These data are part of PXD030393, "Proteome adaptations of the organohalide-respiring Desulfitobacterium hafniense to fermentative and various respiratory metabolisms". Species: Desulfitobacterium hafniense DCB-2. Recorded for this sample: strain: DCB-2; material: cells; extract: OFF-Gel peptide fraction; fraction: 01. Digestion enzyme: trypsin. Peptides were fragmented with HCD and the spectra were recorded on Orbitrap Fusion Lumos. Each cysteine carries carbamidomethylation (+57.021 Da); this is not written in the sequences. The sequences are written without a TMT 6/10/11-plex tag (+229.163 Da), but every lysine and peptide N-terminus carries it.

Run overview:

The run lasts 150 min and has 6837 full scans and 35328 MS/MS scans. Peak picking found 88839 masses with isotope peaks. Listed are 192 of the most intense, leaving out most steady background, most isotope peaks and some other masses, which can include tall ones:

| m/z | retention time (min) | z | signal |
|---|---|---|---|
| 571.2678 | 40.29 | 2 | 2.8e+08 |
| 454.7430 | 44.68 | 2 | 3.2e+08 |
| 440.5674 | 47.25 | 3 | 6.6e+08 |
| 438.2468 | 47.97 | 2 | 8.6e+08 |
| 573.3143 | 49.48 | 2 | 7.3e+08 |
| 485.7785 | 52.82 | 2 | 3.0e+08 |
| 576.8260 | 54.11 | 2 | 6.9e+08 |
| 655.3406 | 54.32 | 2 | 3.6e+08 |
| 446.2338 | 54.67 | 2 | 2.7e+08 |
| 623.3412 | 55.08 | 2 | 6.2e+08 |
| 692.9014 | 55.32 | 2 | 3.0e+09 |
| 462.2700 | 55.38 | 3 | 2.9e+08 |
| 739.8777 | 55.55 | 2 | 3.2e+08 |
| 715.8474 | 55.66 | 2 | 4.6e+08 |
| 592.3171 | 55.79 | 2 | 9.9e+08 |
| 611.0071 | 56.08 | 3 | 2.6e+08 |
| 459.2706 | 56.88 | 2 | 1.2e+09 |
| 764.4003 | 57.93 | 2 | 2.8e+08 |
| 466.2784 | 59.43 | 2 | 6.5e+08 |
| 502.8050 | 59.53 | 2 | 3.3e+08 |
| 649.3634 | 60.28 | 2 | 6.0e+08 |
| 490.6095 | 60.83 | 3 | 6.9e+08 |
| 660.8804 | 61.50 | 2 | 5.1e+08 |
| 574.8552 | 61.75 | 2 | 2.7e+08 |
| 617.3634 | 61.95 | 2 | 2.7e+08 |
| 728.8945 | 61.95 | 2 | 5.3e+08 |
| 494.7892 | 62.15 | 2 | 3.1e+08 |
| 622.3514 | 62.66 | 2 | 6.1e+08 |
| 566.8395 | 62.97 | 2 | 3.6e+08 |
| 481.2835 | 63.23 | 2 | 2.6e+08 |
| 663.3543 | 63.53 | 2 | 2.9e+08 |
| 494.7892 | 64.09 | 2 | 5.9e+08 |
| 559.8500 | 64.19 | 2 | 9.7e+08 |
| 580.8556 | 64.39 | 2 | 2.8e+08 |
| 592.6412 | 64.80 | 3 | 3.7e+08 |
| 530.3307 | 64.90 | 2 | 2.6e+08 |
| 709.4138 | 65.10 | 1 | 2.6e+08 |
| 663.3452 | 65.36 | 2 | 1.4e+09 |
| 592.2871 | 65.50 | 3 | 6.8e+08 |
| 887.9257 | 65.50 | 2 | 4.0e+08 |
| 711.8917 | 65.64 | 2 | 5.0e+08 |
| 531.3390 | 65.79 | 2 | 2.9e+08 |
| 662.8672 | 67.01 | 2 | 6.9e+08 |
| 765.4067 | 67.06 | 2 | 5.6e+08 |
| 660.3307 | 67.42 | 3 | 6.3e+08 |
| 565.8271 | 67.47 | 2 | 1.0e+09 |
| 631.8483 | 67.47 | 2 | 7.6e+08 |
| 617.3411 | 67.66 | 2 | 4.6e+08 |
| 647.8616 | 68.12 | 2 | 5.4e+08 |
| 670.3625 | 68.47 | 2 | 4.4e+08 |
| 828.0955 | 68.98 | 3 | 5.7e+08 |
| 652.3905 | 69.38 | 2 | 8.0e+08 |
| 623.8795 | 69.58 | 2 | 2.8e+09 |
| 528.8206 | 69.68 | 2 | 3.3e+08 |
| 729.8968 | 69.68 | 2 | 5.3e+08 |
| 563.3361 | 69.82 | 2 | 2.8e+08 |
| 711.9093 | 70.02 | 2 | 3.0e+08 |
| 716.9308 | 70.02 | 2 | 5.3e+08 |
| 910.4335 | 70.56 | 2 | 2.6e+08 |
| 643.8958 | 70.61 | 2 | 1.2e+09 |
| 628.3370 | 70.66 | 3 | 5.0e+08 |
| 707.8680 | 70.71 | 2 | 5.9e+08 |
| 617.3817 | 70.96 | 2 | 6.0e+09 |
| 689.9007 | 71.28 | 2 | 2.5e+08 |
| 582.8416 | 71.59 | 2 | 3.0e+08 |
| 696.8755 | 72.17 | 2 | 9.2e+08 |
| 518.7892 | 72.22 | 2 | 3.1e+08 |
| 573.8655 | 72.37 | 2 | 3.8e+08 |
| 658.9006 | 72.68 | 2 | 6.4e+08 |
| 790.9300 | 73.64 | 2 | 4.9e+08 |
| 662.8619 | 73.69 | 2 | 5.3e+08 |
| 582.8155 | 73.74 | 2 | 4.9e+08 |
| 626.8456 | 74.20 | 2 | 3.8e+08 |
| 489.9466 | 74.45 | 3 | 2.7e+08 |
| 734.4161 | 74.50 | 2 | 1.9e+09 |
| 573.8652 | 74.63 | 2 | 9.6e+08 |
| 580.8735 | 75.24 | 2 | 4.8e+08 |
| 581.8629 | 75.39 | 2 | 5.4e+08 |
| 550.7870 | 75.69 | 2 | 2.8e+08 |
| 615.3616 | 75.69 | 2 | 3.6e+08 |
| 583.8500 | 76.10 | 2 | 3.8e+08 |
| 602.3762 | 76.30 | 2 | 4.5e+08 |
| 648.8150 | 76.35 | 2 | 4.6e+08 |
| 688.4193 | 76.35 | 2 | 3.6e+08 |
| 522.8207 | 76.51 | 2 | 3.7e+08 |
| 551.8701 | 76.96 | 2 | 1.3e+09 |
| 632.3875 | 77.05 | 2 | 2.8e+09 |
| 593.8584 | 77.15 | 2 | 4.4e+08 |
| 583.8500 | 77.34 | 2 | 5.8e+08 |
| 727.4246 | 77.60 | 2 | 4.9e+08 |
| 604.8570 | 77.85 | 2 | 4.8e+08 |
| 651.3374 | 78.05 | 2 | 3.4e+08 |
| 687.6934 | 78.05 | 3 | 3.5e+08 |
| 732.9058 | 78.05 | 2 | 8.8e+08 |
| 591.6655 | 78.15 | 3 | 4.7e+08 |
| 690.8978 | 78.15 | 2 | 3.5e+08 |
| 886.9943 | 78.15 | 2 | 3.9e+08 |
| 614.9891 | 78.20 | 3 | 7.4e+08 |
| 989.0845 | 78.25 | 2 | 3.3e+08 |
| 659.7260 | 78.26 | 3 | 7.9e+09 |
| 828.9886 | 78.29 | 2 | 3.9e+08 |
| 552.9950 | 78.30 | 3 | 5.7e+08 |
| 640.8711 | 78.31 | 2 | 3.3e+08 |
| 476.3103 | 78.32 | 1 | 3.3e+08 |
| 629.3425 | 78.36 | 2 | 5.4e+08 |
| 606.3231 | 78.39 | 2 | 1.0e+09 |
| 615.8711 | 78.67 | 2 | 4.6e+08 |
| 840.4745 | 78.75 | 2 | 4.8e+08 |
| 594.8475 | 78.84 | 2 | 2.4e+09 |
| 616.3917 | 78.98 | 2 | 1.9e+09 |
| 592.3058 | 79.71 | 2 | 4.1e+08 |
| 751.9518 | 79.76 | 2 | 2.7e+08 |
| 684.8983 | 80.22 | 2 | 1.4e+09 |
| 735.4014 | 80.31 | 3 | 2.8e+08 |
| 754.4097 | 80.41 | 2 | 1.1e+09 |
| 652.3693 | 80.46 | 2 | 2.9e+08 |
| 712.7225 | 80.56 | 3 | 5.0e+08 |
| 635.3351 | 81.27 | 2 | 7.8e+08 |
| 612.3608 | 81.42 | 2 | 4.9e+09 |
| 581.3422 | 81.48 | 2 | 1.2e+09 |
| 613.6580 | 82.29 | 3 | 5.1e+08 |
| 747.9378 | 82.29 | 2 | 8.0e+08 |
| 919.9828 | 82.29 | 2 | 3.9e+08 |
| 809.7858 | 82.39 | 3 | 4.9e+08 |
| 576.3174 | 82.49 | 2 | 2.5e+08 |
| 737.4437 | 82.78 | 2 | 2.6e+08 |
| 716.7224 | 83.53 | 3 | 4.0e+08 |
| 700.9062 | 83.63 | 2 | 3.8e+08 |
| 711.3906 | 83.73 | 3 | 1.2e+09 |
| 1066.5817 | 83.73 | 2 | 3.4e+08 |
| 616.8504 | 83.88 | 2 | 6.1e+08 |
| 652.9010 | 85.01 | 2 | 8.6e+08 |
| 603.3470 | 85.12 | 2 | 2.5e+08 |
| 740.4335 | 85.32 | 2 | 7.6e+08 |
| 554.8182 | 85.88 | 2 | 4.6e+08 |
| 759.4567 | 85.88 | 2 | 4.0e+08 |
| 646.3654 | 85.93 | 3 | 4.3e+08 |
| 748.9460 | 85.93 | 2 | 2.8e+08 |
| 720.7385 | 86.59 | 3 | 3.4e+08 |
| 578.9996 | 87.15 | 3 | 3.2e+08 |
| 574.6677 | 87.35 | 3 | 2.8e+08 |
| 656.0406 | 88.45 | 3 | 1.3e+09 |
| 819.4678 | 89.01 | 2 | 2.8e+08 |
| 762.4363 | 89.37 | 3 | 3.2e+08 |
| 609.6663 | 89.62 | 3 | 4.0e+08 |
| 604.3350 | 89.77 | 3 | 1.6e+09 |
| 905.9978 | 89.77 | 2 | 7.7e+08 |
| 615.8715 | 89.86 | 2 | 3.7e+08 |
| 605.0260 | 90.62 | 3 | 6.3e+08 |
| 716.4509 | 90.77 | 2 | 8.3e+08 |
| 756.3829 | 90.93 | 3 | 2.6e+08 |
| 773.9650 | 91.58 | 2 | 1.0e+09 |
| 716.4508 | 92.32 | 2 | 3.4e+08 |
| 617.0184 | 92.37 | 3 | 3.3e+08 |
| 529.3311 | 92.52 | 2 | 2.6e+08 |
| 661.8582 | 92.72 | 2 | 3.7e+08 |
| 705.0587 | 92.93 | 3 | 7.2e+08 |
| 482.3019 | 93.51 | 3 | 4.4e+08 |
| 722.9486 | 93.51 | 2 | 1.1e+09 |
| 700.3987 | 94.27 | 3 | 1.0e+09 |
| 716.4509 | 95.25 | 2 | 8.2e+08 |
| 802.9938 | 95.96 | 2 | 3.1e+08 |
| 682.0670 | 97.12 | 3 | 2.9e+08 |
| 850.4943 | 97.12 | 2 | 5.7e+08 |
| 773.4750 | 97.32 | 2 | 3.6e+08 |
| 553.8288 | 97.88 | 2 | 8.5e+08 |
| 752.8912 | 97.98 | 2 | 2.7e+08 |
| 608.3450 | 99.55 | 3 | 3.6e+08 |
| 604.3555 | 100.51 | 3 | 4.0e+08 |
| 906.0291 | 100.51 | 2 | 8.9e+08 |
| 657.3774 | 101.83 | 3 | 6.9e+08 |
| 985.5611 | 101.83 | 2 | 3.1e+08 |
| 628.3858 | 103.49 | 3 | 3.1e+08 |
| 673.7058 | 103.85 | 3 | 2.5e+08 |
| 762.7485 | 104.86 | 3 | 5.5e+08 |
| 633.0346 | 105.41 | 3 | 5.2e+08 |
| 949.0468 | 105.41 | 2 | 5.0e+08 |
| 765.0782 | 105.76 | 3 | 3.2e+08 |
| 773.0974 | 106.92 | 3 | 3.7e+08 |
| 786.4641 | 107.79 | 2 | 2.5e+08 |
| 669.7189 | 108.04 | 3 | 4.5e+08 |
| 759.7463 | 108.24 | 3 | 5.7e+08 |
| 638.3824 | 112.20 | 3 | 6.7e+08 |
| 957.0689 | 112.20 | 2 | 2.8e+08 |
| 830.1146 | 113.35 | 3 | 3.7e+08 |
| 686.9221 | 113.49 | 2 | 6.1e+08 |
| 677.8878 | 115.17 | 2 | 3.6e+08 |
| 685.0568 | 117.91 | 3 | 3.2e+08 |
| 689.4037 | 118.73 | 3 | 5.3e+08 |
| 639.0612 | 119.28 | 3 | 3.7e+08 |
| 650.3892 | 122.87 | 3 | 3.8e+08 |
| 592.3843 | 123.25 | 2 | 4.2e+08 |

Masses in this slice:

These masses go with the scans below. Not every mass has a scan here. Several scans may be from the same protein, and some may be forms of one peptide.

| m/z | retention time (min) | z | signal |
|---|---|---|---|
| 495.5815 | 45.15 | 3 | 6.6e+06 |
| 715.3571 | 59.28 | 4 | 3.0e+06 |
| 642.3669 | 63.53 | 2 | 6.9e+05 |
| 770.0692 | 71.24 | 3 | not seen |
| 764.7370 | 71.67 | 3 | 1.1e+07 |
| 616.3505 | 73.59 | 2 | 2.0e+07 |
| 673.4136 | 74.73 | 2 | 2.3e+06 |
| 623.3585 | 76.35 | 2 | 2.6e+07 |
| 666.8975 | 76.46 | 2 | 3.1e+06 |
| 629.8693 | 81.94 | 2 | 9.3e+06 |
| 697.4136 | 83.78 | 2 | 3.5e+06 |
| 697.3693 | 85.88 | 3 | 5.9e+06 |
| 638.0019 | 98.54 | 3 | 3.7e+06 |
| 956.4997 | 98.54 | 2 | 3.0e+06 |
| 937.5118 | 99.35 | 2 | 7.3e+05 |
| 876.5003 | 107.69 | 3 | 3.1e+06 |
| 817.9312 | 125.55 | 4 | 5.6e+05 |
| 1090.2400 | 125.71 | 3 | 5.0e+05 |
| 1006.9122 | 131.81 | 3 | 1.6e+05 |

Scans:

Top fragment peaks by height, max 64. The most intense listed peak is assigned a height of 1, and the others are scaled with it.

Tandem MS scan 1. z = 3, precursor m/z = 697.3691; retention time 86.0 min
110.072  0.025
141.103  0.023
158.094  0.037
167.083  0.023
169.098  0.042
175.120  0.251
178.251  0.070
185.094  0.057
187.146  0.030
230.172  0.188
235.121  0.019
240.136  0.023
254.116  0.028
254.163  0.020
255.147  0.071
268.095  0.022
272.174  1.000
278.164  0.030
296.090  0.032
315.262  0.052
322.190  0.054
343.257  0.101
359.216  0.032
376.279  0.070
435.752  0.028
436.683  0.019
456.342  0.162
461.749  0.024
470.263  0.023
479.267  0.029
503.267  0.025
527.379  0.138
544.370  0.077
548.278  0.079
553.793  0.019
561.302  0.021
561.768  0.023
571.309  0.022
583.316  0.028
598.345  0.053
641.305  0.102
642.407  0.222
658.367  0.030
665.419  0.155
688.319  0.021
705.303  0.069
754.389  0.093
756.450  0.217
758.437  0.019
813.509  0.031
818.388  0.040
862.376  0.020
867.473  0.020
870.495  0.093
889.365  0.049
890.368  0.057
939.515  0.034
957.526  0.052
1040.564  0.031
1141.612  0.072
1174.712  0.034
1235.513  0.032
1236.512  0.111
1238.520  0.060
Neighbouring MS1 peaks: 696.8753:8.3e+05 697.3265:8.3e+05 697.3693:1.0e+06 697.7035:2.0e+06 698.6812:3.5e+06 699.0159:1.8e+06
Peak labels: y1 +R (175.120), y2 +P (272.174), y7 (705.303), y8 +I (818.388), b1 +I (343.257), b2 +L (456.342), b3 +A (527.379), b4 +D (642.407), b5 +N (756.450), b6 +N (870.495), b7 +S (957.526), y1-NH3 (158.094), y2-H2O (254.163), y2-NH3 (255.147), y7-CH4SO (641.305), y8-CH4SO (754.389), y9-CH4SO (867.473), b7-H2O (939.515), b8-H2O (1040.564), b9-H2O (1141.612), a1 (315.262), whole tag (230.172)
Top candidate: ILADNNSTTIIGGM[Oxidation]GDPR [confident, 99%]
Protein: 60 kDa chaperonin (Dhaf_0719, B8FVZ7)

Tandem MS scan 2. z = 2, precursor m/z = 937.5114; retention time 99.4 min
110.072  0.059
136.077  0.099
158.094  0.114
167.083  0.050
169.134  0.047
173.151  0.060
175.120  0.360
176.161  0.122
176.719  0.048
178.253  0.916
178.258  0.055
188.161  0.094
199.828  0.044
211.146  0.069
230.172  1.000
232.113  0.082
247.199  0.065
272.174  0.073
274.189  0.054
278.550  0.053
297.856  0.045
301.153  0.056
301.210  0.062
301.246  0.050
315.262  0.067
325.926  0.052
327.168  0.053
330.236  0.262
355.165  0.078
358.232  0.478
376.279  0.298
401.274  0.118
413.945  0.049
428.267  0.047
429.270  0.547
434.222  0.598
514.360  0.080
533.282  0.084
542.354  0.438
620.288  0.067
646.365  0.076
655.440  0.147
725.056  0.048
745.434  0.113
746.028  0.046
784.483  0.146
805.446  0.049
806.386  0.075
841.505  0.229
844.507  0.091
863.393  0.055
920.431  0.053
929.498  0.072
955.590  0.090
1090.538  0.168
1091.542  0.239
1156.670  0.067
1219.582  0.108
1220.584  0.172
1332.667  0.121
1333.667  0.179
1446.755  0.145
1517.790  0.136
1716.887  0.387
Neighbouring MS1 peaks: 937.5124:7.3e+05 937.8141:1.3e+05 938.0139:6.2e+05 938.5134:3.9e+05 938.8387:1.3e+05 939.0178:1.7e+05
Peak labels: y1 +R (175.120), y2 +V (274.189), y3 +C (434.222), y5 +AD (620.288), y7 +SV (806.386), y8 +N (920.431), y10 +GI (1090.538), y11 +E (1219.582), y12 +I (1332.667), b1 +Q (358.232), b2 +A (429.270), b3 +L (542.354), b4 +I (655.440), b5 +E (784.483), b6 +G (841.505), y1-NH3 (158.094), a1 (330.236), a2 (401.274), a3 (514.360), internal-NSV (301.153), whole tag (230.172), y12 isotope (1333.667)
Top candidate: QALIEGINSVADCVR [confident, 99%]
Protein: 60 kDa chaperonin (Dhaf_0719, B8FVZ7)

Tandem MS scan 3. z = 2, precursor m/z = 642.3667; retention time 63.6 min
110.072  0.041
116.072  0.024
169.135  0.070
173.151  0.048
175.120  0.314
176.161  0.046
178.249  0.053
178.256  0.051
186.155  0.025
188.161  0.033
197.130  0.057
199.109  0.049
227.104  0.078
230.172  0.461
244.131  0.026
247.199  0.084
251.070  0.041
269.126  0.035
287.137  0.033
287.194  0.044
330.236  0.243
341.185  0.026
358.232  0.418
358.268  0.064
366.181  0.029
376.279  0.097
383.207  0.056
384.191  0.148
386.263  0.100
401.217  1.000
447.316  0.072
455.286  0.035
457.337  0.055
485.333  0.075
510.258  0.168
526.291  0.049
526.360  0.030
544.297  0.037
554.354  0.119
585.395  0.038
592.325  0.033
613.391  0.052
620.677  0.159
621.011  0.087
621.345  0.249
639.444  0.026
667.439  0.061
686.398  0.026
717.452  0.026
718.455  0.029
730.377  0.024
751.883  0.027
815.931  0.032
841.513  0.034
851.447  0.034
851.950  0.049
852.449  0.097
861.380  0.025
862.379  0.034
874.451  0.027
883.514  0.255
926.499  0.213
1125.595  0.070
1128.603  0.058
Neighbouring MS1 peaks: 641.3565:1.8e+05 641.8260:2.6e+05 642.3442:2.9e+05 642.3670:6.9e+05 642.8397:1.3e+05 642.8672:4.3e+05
Peak labels: y1 +R (175.120), y3 +PE (401.217), y6 +ITD (730.377), y8 +PV (926.499), b1 +Q (358.232), b2 +P (455.286), b3 +V (554.354), b4 +I (667.439), b6 +TD (883.514), y2-NH3 (287.137), y3-H2O (383.207), y3-NH3 (384.191), a1 (330.236), a3 (526.360), a4 (639.444), internal-PV-CO (169.135), internal-PV (197.130), internal-PE-CO (199.109), internal-PE (227.104), internal-PVITD (526.291), whole tag (230.172)
Top candidate: QPVITDPER [confident, 98%]
Protein: NADPH-dependent FMN reductase (Dhaf_2817, B8FXC2)

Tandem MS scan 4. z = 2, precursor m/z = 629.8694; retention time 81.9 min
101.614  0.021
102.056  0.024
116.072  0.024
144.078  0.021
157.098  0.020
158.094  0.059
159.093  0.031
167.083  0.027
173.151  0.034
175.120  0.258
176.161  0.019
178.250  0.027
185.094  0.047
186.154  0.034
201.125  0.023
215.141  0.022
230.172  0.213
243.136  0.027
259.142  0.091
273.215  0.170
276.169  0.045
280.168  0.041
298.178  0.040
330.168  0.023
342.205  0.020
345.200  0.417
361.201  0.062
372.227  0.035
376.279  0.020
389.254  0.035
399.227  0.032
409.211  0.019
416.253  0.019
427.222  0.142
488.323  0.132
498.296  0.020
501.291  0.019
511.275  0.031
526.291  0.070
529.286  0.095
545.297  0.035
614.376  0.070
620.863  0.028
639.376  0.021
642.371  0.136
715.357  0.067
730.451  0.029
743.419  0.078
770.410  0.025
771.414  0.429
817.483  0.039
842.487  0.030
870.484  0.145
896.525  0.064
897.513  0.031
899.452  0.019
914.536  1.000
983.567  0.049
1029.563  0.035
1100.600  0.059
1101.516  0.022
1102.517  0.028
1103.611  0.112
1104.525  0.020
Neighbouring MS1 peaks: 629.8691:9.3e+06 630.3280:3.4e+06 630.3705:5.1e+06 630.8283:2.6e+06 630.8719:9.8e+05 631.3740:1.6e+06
Peak labels: y1 +R (175.120), y2 +T (276.169), y3 +L (389.254), y4 +V (488.323), y6 +LE (730.451), y7 +S (817.483), y8 +P (914.536), b1 +D (345.200), b3 +PS (529.286), b4 +L (642.371), b5 +E (771.414), b6 +V (870.484), b7 +L (983.567), y1-NH3 (158.094), y2-NH3 (259.142), y3-NH3 (372.227), y8-H2O (896.525), y8-NH3 (897.513), b3-H2O (511.275), a3 (501.291), a4 (614.376), a5 (743.419), a6 (842.487), parent-H2O++ (620.863), internal-PS-CO (157.098), internal-PS-H2O (167.083), internal-PS (185.094), internal-SL (201.125), internal-LT (215.141), internal-LE (243.136), internal-PSL-H2O (280.168), internal-PSL (298.178), internal-SLE (330.168), internal-LEV (342.205), internal-PSLE (427.222), internal-PSLEV (526.291), internal-PSLEVL (639.376), immonium E (102.056), whole tag (230.172)
Top candidate: DPSLEVLTR [confident, 99%]
Protein: Radical SAM domain protein (Dhaf_3141, B8G0A3)

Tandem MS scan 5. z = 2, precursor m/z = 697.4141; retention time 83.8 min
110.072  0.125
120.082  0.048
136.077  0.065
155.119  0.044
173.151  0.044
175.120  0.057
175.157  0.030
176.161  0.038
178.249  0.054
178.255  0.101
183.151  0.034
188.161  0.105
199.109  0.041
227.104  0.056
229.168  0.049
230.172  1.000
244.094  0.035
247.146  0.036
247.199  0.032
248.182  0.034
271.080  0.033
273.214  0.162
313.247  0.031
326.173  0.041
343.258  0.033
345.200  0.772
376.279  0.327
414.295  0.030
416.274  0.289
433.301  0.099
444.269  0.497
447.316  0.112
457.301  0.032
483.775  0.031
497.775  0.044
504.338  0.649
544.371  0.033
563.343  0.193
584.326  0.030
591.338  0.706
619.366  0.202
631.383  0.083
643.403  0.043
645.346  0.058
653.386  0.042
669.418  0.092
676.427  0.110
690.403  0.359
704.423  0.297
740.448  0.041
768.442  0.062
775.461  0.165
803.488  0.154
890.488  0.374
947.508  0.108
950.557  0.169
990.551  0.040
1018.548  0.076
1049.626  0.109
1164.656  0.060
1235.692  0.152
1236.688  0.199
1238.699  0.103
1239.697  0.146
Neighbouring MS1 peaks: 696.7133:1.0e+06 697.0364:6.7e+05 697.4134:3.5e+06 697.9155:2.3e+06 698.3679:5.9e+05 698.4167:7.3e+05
Peak labels: y1 +K (376.279), y2 +A (447.316), y3 +G (504.338), y4 +D (619.366), y5 +A (690.403), y6 +I (803.488), y7 +F (950.557), y8 +V (1049.626), b1 +D (345.200), b2 +V (444.269), b3 +F (591.338), b4 +I (704.423), b5 +A (775.461), b6 +D (890.488), b7 +G (947.508), b8 +A (1018.548), a2 (416.274), a3 (563.343), a4 (676.427), a8 (990.551), internal-ADG (244.094), internal-VF (247.146), immonium F (120.082), whole tag (230.172)
Top candidate: DVFIADGAK [confident, 99%]
Protein: Ferripyochelin binding protein (Fbp) (Dhaf_1343, B8G281)

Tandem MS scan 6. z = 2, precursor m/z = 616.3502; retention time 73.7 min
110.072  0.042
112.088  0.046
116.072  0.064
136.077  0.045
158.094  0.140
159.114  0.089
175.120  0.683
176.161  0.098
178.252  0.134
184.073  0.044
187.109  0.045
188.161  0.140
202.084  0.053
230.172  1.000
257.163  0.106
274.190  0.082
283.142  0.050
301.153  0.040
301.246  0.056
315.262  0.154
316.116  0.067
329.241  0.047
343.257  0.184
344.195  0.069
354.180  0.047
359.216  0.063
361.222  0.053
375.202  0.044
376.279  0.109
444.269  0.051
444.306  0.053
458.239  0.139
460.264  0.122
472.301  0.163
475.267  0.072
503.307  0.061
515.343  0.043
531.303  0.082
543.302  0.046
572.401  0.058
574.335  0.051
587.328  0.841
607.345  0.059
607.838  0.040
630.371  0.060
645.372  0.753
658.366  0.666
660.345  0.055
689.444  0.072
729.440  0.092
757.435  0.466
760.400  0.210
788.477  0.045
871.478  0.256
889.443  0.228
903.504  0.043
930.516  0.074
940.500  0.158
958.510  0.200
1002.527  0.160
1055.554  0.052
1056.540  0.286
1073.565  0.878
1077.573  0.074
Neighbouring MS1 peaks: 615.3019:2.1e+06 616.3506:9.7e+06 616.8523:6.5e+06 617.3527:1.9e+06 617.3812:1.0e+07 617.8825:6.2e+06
Peak labels: y1 +R (175.120), y2 +V (274.190), y3 +S (361.222), y4 +N (475.267), y5 +V (574.335), y6 +A (645.372), y7 +D (760.400), y8 +E (889.443), b1 +L (343.257), b2 +E (472.301), b3 +D (587.328), b4 +A (658.366), b5 +V (757.435), b6 +N (871.478), b7 +S (958.510), y1-NH3 (158.094), y2-NH3 (257.163), y3-NH3 (344.195), y4-NH3 (458.239), b7-H2O (940.500), a1 (315.262), a2 (444.306), a4 (630.371), a5 (729.440), a7 (930.516), parent-H2O++ (607.345), parent-NH3++ (607.838), internal-SV-CO (159.114), internal-NS-H2O (184.073), internal-SV (187.109), internal-NS (202.084), internal-VNS-H2O (283.142), internal-VNS (301.153), internal-EDA (316.116), immonium R-NH3 (112.088), whole tag (230.172)
Top candidate: LEDAVNSVR [confident, 99%]
Protein: 60 kDa chaperonin (Dhaf_0719, B8FVZ7)

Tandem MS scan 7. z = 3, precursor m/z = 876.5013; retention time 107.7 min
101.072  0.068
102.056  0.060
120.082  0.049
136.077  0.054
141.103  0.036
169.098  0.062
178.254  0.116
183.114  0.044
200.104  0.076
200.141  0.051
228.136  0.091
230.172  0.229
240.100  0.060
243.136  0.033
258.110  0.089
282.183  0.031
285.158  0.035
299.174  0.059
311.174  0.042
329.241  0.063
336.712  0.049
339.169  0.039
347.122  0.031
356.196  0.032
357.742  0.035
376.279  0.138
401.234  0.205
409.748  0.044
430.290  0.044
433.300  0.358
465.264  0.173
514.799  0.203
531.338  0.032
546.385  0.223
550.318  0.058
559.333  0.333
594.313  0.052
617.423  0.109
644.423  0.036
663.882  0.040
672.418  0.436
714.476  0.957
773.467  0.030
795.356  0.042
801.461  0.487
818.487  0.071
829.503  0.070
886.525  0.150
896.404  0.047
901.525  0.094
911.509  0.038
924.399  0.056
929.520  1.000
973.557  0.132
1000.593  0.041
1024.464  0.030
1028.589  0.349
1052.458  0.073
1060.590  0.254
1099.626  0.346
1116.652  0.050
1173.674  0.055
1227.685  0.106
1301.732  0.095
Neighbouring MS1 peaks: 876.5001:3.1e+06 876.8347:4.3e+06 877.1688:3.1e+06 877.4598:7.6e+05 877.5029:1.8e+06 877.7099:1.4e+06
Peak labels: y1 +K (376.279), y2 +G (433.300), y3 +L (546.385), y4 +A (617.423), y5 +P (714.476), y5++ (357.742), y6 +D (829.503), y7 +G (886.525), y8 +S (973.557), y9 +S (1060.590), y10 +I (1173.674), y12 +GA (1301.732), b1 +V (329.241), b2 +T (430.290), b3 +E (559.333), b4 +L (672.418), b5 +E (801.461), b6 +Q (929.520), b7 +V (1028.589), b8 +A (1099.626), b9 +Q (1227.685), b6-H2O (911.509), a3 (531.338), a4 (644.423), a5 (773.467), a6 (901.525), a7 (1000.593), internal-PA-CO (141.103), internal-PA (169.098), internal-AQ (200.104), internal-QV-CO (200.141), internal-QV (228.136), internal-EQ-H2O (240.100), internal-EL (243.136), internal-EQ (258.110), internal-PAL (282.183), internal-QVG (285.158), internal-QVA (299.174), internal-SSGD (347.122), internal-AQVG (356.196), immonium Q (101.072), immonium E (102.056), whole tag (230.172)
Top candidate: VTELEQVAQVGAISSGDPALGK [confident, 99%]
Protein: 60 kDa chaperonin (Dhaf_0719, B8FVZ7)

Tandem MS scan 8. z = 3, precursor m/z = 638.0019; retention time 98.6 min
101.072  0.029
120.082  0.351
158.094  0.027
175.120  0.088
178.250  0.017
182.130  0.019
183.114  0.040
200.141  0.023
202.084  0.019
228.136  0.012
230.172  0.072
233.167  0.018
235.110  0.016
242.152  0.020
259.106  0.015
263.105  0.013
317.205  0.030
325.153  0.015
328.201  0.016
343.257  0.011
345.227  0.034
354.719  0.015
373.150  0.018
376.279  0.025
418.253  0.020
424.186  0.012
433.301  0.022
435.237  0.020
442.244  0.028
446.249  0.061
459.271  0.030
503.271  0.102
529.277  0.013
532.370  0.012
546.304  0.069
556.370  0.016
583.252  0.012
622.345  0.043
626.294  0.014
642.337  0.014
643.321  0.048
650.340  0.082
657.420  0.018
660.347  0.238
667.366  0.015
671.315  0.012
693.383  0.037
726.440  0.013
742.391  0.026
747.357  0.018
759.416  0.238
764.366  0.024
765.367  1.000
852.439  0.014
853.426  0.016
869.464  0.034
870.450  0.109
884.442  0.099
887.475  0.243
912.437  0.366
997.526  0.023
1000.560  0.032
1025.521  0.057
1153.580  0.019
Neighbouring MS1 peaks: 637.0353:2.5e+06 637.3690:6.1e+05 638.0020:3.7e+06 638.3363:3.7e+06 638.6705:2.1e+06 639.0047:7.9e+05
Peak labels: y1 +R (175.120), y3 +GL (345.227), y4 +N (459.271), y5 +S (546.304), y6 +N (660.347), y7 +V (759.416), y8 +Q (887.475), y9 +I (1000.560), b1 +S (317.205), b2 +E (446.249), b3 +G (503.271), b4 +F (650.340), b5 +D (765.367), b6 +F (912.437), b7 +I (1025.521), b8 +Q (1153.580), y1-NH3 (158.094), y3-NH3 (328.201), y4-NH3 (442.244), y5-NH3 (529.277), y6-H2O (642.337), y6-NH3 (643.321), y7-NH3 (742.391), y8-H2O (869.464), y8-NH3 (870.450), y8-H2O++ (435.237), b5-H2O (747.357), a2 (418.253), a4 (622.345), a6 (884.442), a7 (997.526), internal-QV-CO (200.141), internal-NS (202.084), internal-QV (228.136), internal-FD-CO (235.110), internal-IQ (242.152), internal-SNG (259.106), internal-FD (263.105), internal-NSNG (373.150), immonium Q (101.072), immonium F (120.082), whole tag (230.172)
Top candidate: SEGFDFIQVNSNGLR [confident, 99%]
Protein: Radical SAM domain protein (Dhaf_3141, B8G0A3)

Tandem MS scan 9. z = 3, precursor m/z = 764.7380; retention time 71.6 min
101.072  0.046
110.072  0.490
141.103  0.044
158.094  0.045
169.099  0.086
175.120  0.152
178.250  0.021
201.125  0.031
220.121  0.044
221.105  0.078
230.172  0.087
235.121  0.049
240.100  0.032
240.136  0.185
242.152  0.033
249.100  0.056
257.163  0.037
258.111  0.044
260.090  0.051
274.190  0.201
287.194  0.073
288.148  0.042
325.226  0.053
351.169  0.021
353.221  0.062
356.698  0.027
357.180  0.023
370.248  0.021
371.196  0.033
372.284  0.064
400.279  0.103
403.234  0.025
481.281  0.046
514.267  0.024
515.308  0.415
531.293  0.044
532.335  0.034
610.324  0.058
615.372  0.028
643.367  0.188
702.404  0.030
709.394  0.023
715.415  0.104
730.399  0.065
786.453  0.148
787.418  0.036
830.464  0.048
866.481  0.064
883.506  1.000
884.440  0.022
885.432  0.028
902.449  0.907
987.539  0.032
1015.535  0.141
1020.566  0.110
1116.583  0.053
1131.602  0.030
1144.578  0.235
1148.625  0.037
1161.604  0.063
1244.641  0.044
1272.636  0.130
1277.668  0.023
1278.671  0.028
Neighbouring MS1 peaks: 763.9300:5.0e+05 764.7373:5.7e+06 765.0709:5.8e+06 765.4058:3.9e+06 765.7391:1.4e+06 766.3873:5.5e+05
Peak labels: y1 +R (175.120), y2 +V (274.190), y3 +E (403.234), y4 +Q (531.293), y6 +AL (715.415), y7 +A (786.453), y8 +P (883.506), y9 +H (1020.566), y10 +Q (1148.625), y11 +E (1277.668), b1 +G (287.194), b2 +I (400.279), b3 +D (515.308), b4 +Q (643.367), b5 +S (730.399), b6 +G (787.418), b7 +D (902.449), b8 +I (1015.535), b9 +E (1144.578), b10 +Q (1272.636), y1-NH3 (158.094), y2-NH3 (257.163), y4-NH3 (514.267), y8-NH3 (866.481), y10-NH3 (1131.602), b7-H2O (884.440), a2 (372.284), a4 (615.372), a5 (702.404), a8 (987.539), a9 (1116.583), a10 (1244.641), internal-PA-CO (141.103), internal-PA (169.099), internal-HP (235.121), internal-EQ-H2O (240.100), internal-PAA (240.136), internal-LQ (242.152), internal-EQ (258.111), internal-SGD (260.090), internal-PAAL (353.221), internal-IDQ (357.180), internal-IEQ (371.196), internal-PAALQ (481.281), internal-PAALQE (610.324), immonium Q (101.072), immonium H (110.072), whole tag (230.172), y11 isotope (1278.671)
Top candidate: GIDQSGDIEQHPAALQEVR [confident, 99%]
Protein: NADPH-dependent FMN reductase (Dhaf_2817, B8FXC2)

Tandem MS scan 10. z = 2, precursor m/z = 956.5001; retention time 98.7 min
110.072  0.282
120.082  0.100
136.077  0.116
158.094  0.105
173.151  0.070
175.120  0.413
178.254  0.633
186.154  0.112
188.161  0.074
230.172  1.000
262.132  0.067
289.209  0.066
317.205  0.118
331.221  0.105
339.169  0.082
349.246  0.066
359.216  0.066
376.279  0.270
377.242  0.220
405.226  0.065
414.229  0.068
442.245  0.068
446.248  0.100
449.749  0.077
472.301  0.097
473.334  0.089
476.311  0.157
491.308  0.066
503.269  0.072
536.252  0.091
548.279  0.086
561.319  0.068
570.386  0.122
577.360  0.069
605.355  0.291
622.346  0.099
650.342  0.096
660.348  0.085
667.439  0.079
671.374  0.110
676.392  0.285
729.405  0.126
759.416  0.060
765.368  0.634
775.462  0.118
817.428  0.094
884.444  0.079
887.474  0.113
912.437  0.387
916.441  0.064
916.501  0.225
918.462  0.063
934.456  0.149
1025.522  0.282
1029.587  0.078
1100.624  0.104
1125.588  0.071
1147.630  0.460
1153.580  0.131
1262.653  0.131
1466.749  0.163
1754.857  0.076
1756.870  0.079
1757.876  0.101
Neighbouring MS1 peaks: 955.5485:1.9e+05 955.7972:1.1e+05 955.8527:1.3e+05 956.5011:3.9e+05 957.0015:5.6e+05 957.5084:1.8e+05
Same neutral mass as scan 8, at another charge and at about the same time. Shared peaks include scan 8's b5, b6, b7, b8, y1, y6, y7 and y8.
Peak labels: y1 +R (175.120), y6 (660.348), y7 +V (759.416), y8 +Q (887.474), y10 +FI (1147.630), y11 +D (1262.653), y13 +GF (1466.749), b1 +S (317.205), b2 +E (446.248), b3 +G (503.269), b4 +F (650.342), b5 +D (765.368), b6 +F (912.437), b7 +I (1025.522), b8 +Q (1153.580), y1-NH3 (158.094), y4-NH3 (442.245), a1 (289.209), a4 (622.346), a6 (884.444), a8 (1125.588), immonium F (120.082), whole tag (230.172)
Top candidate: SEGFDFIQVNSNGLR [confident, 99%]
Protein: Radical SAM domain protein (Dhaf_3141, B8G0A3)

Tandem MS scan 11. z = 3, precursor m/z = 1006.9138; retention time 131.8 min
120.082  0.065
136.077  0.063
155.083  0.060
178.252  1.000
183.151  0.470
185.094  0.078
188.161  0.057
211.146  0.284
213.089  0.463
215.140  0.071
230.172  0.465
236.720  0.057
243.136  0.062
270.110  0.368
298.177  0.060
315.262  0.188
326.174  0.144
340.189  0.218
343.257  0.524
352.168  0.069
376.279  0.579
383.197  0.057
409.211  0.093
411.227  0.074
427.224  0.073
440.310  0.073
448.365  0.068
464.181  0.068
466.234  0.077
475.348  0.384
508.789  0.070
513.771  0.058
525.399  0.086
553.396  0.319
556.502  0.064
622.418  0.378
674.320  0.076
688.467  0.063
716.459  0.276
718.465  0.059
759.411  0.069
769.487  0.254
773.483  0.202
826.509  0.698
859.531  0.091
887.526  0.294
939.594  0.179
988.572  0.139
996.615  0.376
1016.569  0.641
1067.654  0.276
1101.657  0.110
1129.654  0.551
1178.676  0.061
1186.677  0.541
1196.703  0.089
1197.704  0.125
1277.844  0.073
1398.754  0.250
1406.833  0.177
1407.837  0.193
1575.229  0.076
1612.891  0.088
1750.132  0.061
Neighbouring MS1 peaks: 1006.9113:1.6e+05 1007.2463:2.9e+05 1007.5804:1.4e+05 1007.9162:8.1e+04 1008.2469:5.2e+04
Peak labels: y1 +K (376.279), y2 +V (475.348), y3 +F (622.418), y4 +F (769.487), y5 +G (826.509), y6 +L (939.594), y7 +G (996.615), y8 +A (1067.654), y9 +E (1196.703), y11 +PL (1406.833), b1 +L (343.257), b2 +P (440.310), b3 +L (553.396), b4 +Y (716.459), b5 +G (773.483), b6 +N (887.526), b7 +E (1016.569), b8 +L (1129.654), b9 +G (1186.677), b11 +PD (1398.754), b13 +IT (1612.891), y9-H2O (1178.676), a1 (315.262), a3 (525.399), a4 (688.467), a6 (859.531), a7 (988.572), a8 (1101.657), internal-GP (155.083), internal-PL-CO (183.151), internal-PD-CO (185.094), internal-PL (211.146), internal-PD (213.089), internal-IT (215.140), internal-EL (243.136), internal-GPD (270.110), internal-PDI (326.174), internal-PLE (340.189), internal-GFF (352.168), internal-LGPD (383.197), internal-PLEA (411.227), internal-PDIT (427.224), internal-YGNE (464.181), internal-PLYGNE (674.320), immonium F (120.082), immonium Y (136.077), whole tag (230.172), y9 isotope (1197.704), y11 isotope (1407.837)
Top candidate: LPLYGNELGPDITPLEAGLGFFVK [confident, 99%]
Protein: Aminomethyltransferase (gcvT, B8FT33)

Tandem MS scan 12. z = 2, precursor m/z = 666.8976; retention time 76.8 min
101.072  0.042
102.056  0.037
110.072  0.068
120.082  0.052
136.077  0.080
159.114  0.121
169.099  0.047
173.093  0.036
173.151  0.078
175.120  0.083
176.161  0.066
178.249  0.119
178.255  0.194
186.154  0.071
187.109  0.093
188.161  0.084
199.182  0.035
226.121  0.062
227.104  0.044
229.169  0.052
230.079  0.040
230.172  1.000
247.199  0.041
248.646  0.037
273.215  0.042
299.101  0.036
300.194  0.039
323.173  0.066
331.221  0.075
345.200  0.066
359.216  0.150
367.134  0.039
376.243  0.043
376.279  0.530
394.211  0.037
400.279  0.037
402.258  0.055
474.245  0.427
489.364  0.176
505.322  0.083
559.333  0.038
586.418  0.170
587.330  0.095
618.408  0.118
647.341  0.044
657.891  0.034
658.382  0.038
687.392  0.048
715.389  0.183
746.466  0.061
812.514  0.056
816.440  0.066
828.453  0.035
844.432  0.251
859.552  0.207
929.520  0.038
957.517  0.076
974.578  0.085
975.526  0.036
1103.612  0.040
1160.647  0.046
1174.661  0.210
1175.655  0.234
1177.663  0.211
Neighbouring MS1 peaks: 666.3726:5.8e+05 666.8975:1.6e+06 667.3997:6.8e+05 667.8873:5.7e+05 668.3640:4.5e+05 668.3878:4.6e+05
Peak labels: y1 +K (376.279), y2 +L (489.364), y3 +E (618.408), y4 +Q (746.466), y5 +L (859.552), y6 +D (974.578), b1 +E (359.216), b2 +D (474.245), b3 +L (587.330), b4 +Q (715.389), b5 +E (844.432), b6 +L (957.517), a1 (331.221), a3 (559.333), a4 (687.392), a5 (816.440), a6 (929.520), parent-H2O++ (657.891), parent-NH3++ (658.382), immonium Q (101.072), immonium E (102.056), whole tag (230.172)
Top candidate: EDLQELK [confident, 99%]
Protein: Transcriptional repressor, CopY family (Dhaf_1935, B8FR60)

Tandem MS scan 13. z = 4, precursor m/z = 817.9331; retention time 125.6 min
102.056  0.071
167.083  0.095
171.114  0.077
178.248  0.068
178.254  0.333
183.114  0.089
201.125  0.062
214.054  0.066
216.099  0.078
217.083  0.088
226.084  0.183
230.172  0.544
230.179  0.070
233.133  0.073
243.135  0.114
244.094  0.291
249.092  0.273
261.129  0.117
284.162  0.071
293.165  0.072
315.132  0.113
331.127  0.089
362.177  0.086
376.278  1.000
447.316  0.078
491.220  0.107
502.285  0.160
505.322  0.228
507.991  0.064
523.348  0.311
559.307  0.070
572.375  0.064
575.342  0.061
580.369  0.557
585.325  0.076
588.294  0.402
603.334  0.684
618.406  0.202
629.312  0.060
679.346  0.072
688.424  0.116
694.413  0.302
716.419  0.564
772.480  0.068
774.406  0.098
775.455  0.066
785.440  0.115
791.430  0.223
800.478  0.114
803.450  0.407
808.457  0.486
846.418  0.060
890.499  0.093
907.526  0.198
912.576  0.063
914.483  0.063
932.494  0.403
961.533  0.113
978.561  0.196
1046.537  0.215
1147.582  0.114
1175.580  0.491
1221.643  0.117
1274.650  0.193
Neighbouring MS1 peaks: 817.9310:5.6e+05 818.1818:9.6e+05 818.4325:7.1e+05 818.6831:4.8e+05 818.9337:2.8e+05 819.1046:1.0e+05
Peak labels: y1 +K (376.278), y2 +F (523.348), y3 +G (580.369), y4 +N (694.413), y5 +N (808.457), y6 +V (907.526), y7 +A (978.561), y9 +NE (1221.643), b4 (502.285), b5 +T (603.334), b6 +L (716.419), b7 +S (803.450), b8 +E (932.494), b9 +N (1046.537), b10 +E (1175.580), b11 +V (1274.650), y5-NH3 (791.430), y6-NH3 (890.499), y7-NH3 (961.533), b5-H2O (585.325), b7-H2O (785.440), b8-H2O (914.483), a5 (575.342), a6 (688.424), a7 (775.455), a10 (1147.582), internal-VA (171.114), internal-LS-H2O (183.114), internal-LS (201.125), internal-GGT (216.099), internal-SE (217.083), internal-EN-H2O (226.084), internal-M[Oxidation]L-CO (233.133), internal-LE (243.135), internal-EN (244.094), internal-TM[Oxidation] (249.092), internal-M[Oxidation]L (261.129), internal-NEA (315.132), internal-SEN (331.127), internal-TM[Oxidation]L (362.177), internal-TM[Oxidation]LE (491.220), immonium E (102.056), whole tag (230.172)
Top candidate: GGGTTLSENEVTM[Oxidation]LEVALNEAVNNGFK [confident, 99%]
Protein: Putative anti-sigma regulatory factor, serine/threonine protein kinase (Dhaf_4432, B8FVN5)

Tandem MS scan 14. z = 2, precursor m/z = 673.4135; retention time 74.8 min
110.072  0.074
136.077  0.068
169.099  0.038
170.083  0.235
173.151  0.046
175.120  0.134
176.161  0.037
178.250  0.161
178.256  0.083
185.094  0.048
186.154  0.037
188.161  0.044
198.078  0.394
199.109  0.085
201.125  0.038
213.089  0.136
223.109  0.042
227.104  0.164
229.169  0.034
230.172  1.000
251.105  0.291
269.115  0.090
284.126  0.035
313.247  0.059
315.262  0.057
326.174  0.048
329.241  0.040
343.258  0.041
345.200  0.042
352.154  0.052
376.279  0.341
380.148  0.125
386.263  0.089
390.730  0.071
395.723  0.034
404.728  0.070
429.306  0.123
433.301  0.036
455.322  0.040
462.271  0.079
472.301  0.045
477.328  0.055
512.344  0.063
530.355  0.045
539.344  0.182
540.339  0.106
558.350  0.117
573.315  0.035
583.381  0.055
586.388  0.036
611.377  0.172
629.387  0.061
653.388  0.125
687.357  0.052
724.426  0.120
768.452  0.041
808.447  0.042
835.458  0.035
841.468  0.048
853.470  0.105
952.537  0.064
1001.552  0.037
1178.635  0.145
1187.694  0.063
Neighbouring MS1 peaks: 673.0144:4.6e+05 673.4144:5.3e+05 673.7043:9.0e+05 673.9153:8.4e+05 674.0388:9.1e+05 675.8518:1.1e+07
Peak labels: y1 +K (376.279), b1 +L (343.258), b2 +E (472.301), b6-H2O (952.537), a1 (315.262), whole tag (230.172)
Top candidate: LELQEQK [leaning, 80%]
Protein: 60 kDa chaperonin (Dhaf_0719, B8FVZ7), if the peptide is right

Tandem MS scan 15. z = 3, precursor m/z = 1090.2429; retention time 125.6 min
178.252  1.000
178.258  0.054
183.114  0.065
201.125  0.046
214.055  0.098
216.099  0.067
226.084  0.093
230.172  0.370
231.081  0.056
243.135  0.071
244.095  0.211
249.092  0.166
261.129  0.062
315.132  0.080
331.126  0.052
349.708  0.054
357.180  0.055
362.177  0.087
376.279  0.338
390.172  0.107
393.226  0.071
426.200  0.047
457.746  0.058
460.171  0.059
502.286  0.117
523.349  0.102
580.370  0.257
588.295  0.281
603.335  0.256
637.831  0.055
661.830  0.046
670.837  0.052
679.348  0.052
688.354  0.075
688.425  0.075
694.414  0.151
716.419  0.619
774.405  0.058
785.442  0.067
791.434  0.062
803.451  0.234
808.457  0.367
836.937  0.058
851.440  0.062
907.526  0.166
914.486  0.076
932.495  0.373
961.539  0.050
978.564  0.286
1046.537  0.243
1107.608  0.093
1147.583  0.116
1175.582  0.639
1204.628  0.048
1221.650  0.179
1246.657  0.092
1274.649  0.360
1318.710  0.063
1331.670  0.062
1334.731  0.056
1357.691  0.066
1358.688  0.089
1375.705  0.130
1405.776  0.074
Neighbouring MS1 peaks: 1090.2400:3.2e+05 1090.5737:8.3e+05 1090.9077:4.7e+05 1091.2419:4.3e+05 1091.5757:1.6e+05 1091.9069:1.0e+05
Same neutral mass as scan 13, in a different charge state and at about the same time. Shared peaks include scan 13's y1, y2, y3, y4, y5, y6, y7 and y9.
Peak labels: y1 +K (376.279), y2 +F (523.349), y3 +G (580.370), y4 +N (694.414), y5 +N (808.457), y6 +V (907.526), y7 +A (978.564), y8 +E (1107.608), y9 +N (1221.650), y10 +L (1334.731), y11 +A (1405.776), b4 (502.286), b5 +T (603.335), b6 +L (716.419), b7 +S (803.451), b8 +E (932.495), b9 +N (1046.537), b10 +E (1175.582), b11 +V (1274.649), b12 +T (1375.705), y5-NH3 (791.434), y7-NH3 (961.539), y9-NH3 (1204.628), b7-H2O (785.442), b8-H2O (914.486), b12-H2O (1357.691), a6 (688.425), a10 (1147.583), a11 (1246.657), internal-LS-H2O (183.114), internal-LS (201.125), internal-GGT (216.099), internal-EN-H2O (226.084), internal-TM[Oxidation]-H2O (231.081), internal-LE (243.135), internal-EN (244.095), internal-TM[Oxidation] (249.092), internal-M[Oxidation]L (261.129), internal-NEA (315.132), internal-SEN (331.126), internal-LNE (357.180), internal-TM[Oxidation]L (362.177), internal-M[Oxidation]LE (390.172), internal-SENE (460.171), whole tag (230.172), b12-H2O isotope (1358.688)
Top candidate: GGGTTLSENEVTM[Oxidation]LEVALNEAVNNGFK [confident, 99%]
Protein: Putative anti-sigma regulatory factor, serine/threonine protein kinase (Dhaf_4432, B8FVN5)

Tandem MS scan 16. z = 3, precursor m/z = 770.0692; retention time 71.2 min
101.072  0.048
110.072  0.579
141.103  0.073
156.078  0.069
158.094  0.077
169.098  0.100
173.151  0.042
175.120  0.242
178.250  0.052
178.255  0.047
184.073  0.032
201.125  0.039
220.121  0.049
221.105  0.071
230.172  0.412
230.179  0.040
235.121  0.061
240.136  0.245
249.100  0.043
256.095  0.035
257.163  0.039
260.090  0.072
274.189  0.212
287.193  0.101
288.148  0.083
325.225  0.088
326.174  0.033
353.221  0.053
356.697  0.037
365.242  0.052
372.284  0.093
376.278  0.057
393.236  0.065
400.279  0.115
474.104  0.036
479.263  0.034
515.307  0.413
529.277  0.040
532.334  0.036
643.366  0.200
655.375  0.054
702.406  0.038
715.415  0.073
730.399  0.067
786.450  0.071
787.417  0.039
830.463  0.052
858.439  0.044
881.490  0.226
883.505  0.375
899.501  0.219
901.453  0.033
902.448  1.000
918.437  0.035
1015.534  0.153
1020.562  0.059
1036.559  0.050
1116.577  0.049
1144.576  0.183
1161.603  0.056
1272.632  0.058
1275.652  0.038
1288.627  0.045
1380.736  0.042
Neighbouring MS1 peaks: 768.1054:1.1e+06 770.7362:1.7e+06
Peak labels: y1 +R (175.120), y2 +V (274.189), y6 (715.415), y8 +PS (899.501), y9 +H (1036.559), b1 +G (287.193), b2 +I (400.279), b3 +D (515.307), b4 +Q (643.366), b5 +S (730.399), b6 +G (787.417), b7 +D (902.448), b8 +I (1015.534), b9 +E (1144.576), b10 +Q (1272.632), y1-NH3 (158.094), y2-NH3 (257.163), y8-H2O (881.490), y11-H2O (1275.652), a2 (372.284), a5 (702.406), a9 (1116.577), internal-HP (235.121), internal-SGD (260.090), immonium Q (101.072), immonium H (110.072), whole tag (230.172)
Top candidate: GIDQSGDIEQHPSALQEVR [confident, 99%]
Protein: a variant or close relative of NADPH-dependent FMN reductase (Dhaf_2817, B8FXC2)

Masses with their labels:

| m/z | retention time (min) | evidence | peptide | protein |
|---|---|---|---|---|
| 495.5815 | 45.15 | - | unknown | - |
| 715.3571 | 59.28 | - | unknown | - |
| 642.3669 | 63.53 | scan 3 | QPVITDPER | NADPH-dependent FMN reductase (B8FXC2) |
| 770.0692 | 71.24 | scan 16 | GIDQSGDIEQHPSALQEVR | a variant or close relative of NADPH-dependent FMN reductase (B8FXC2) |
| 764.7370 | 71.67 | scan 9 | GIDQSGDIEQHPAALQEVR | NADPH-dependent FMN reductase (B8FXC2) |
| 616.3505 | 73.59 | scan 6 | LEDAVNSVR | 60 kDa chaperonin (B8FVZ7) |
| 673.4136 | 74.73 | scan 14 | LELQEQK (uncertain) | 60 kDa chaperonin (B8FVZ7), if the peptide is right |
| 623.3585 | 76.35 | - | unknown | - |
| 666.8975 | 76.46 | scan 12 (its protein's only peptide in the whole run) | EDLQELK | Transcriptional repressor, CopY family (B8FR60) (rests on one peptide) |
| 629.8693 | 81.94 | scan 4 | DPSLEVLTR | Radical SAM domain protein (B8G0A3) |
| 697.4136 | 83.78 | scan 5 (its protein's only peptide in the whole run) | DVFIADGAK | Ferripyochelin binding protein (Fbp) (B8G281) (rests on one peptide) |
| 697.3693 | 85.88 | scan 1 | ILADNNSTTIIGGM[Oxidation]GDPR | 60 kDa chaperonin (B8FVZ7) |
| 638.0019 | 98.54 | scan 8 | SEGFDFIQVNSNGLR | Radical SAM domain protein (B8G0A3) |
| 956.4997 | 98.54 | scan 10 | SEGFDFIQVNSNGLR | Radical SAM domain protein (B8G0A3) |
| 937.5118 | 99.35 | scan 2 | QALIEGINSVADCVR | 60 kDa chaperonin (B8FVZ7) |
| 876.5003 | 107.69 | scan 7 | VTELEQVAQVGAISSGDPALGK | 60 kDa chaperonin (B8FVZ7) |
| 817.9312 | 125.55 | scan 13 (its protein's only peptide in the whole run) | GGGTTLSENEVTM[Oxidation]LEVALNEAVNNGFK | Putative anti-sigma regulatory factor, serine/threonine protein kinase (B8FVN5) (rests on one peptide) |
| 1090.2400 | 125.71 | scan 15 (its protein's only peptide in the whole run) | GGGTTLSENEVTM[Oxidation]LEVALNEAVNNGFK | Putative anti-sigma regulatory factor, serine/threonine protein kinase (B8FVN5) (rests on one peptide) |
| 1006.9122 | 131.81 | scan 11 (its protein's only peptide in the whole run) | LPLYGNELGPDITPLEAGLGFFVK | gcvT (rests on one peptide) |

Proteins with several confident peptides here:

- Scans 1, 2, 6 and 7: 4 peptides of 60 kDa chaperonin (Dhaf_0719, B8FVZ7). These scans cover residues 13-27, 137-158, 321-338 and 394-402 of its 523 residues. Scan 14 may belong here too.
- Scans 3, 9 and 16: 3 peptides of NADPH-dependent FMN reductase (Dhaf_2817, B8FXC2) or of its close relatives.
- Scans 4, 8 and 10: 2 peptides of Radical SAM domain protein (Dhaf_3141, B8G0A3). These scans cover residues 119-127 and 163-177 of its 441 residues.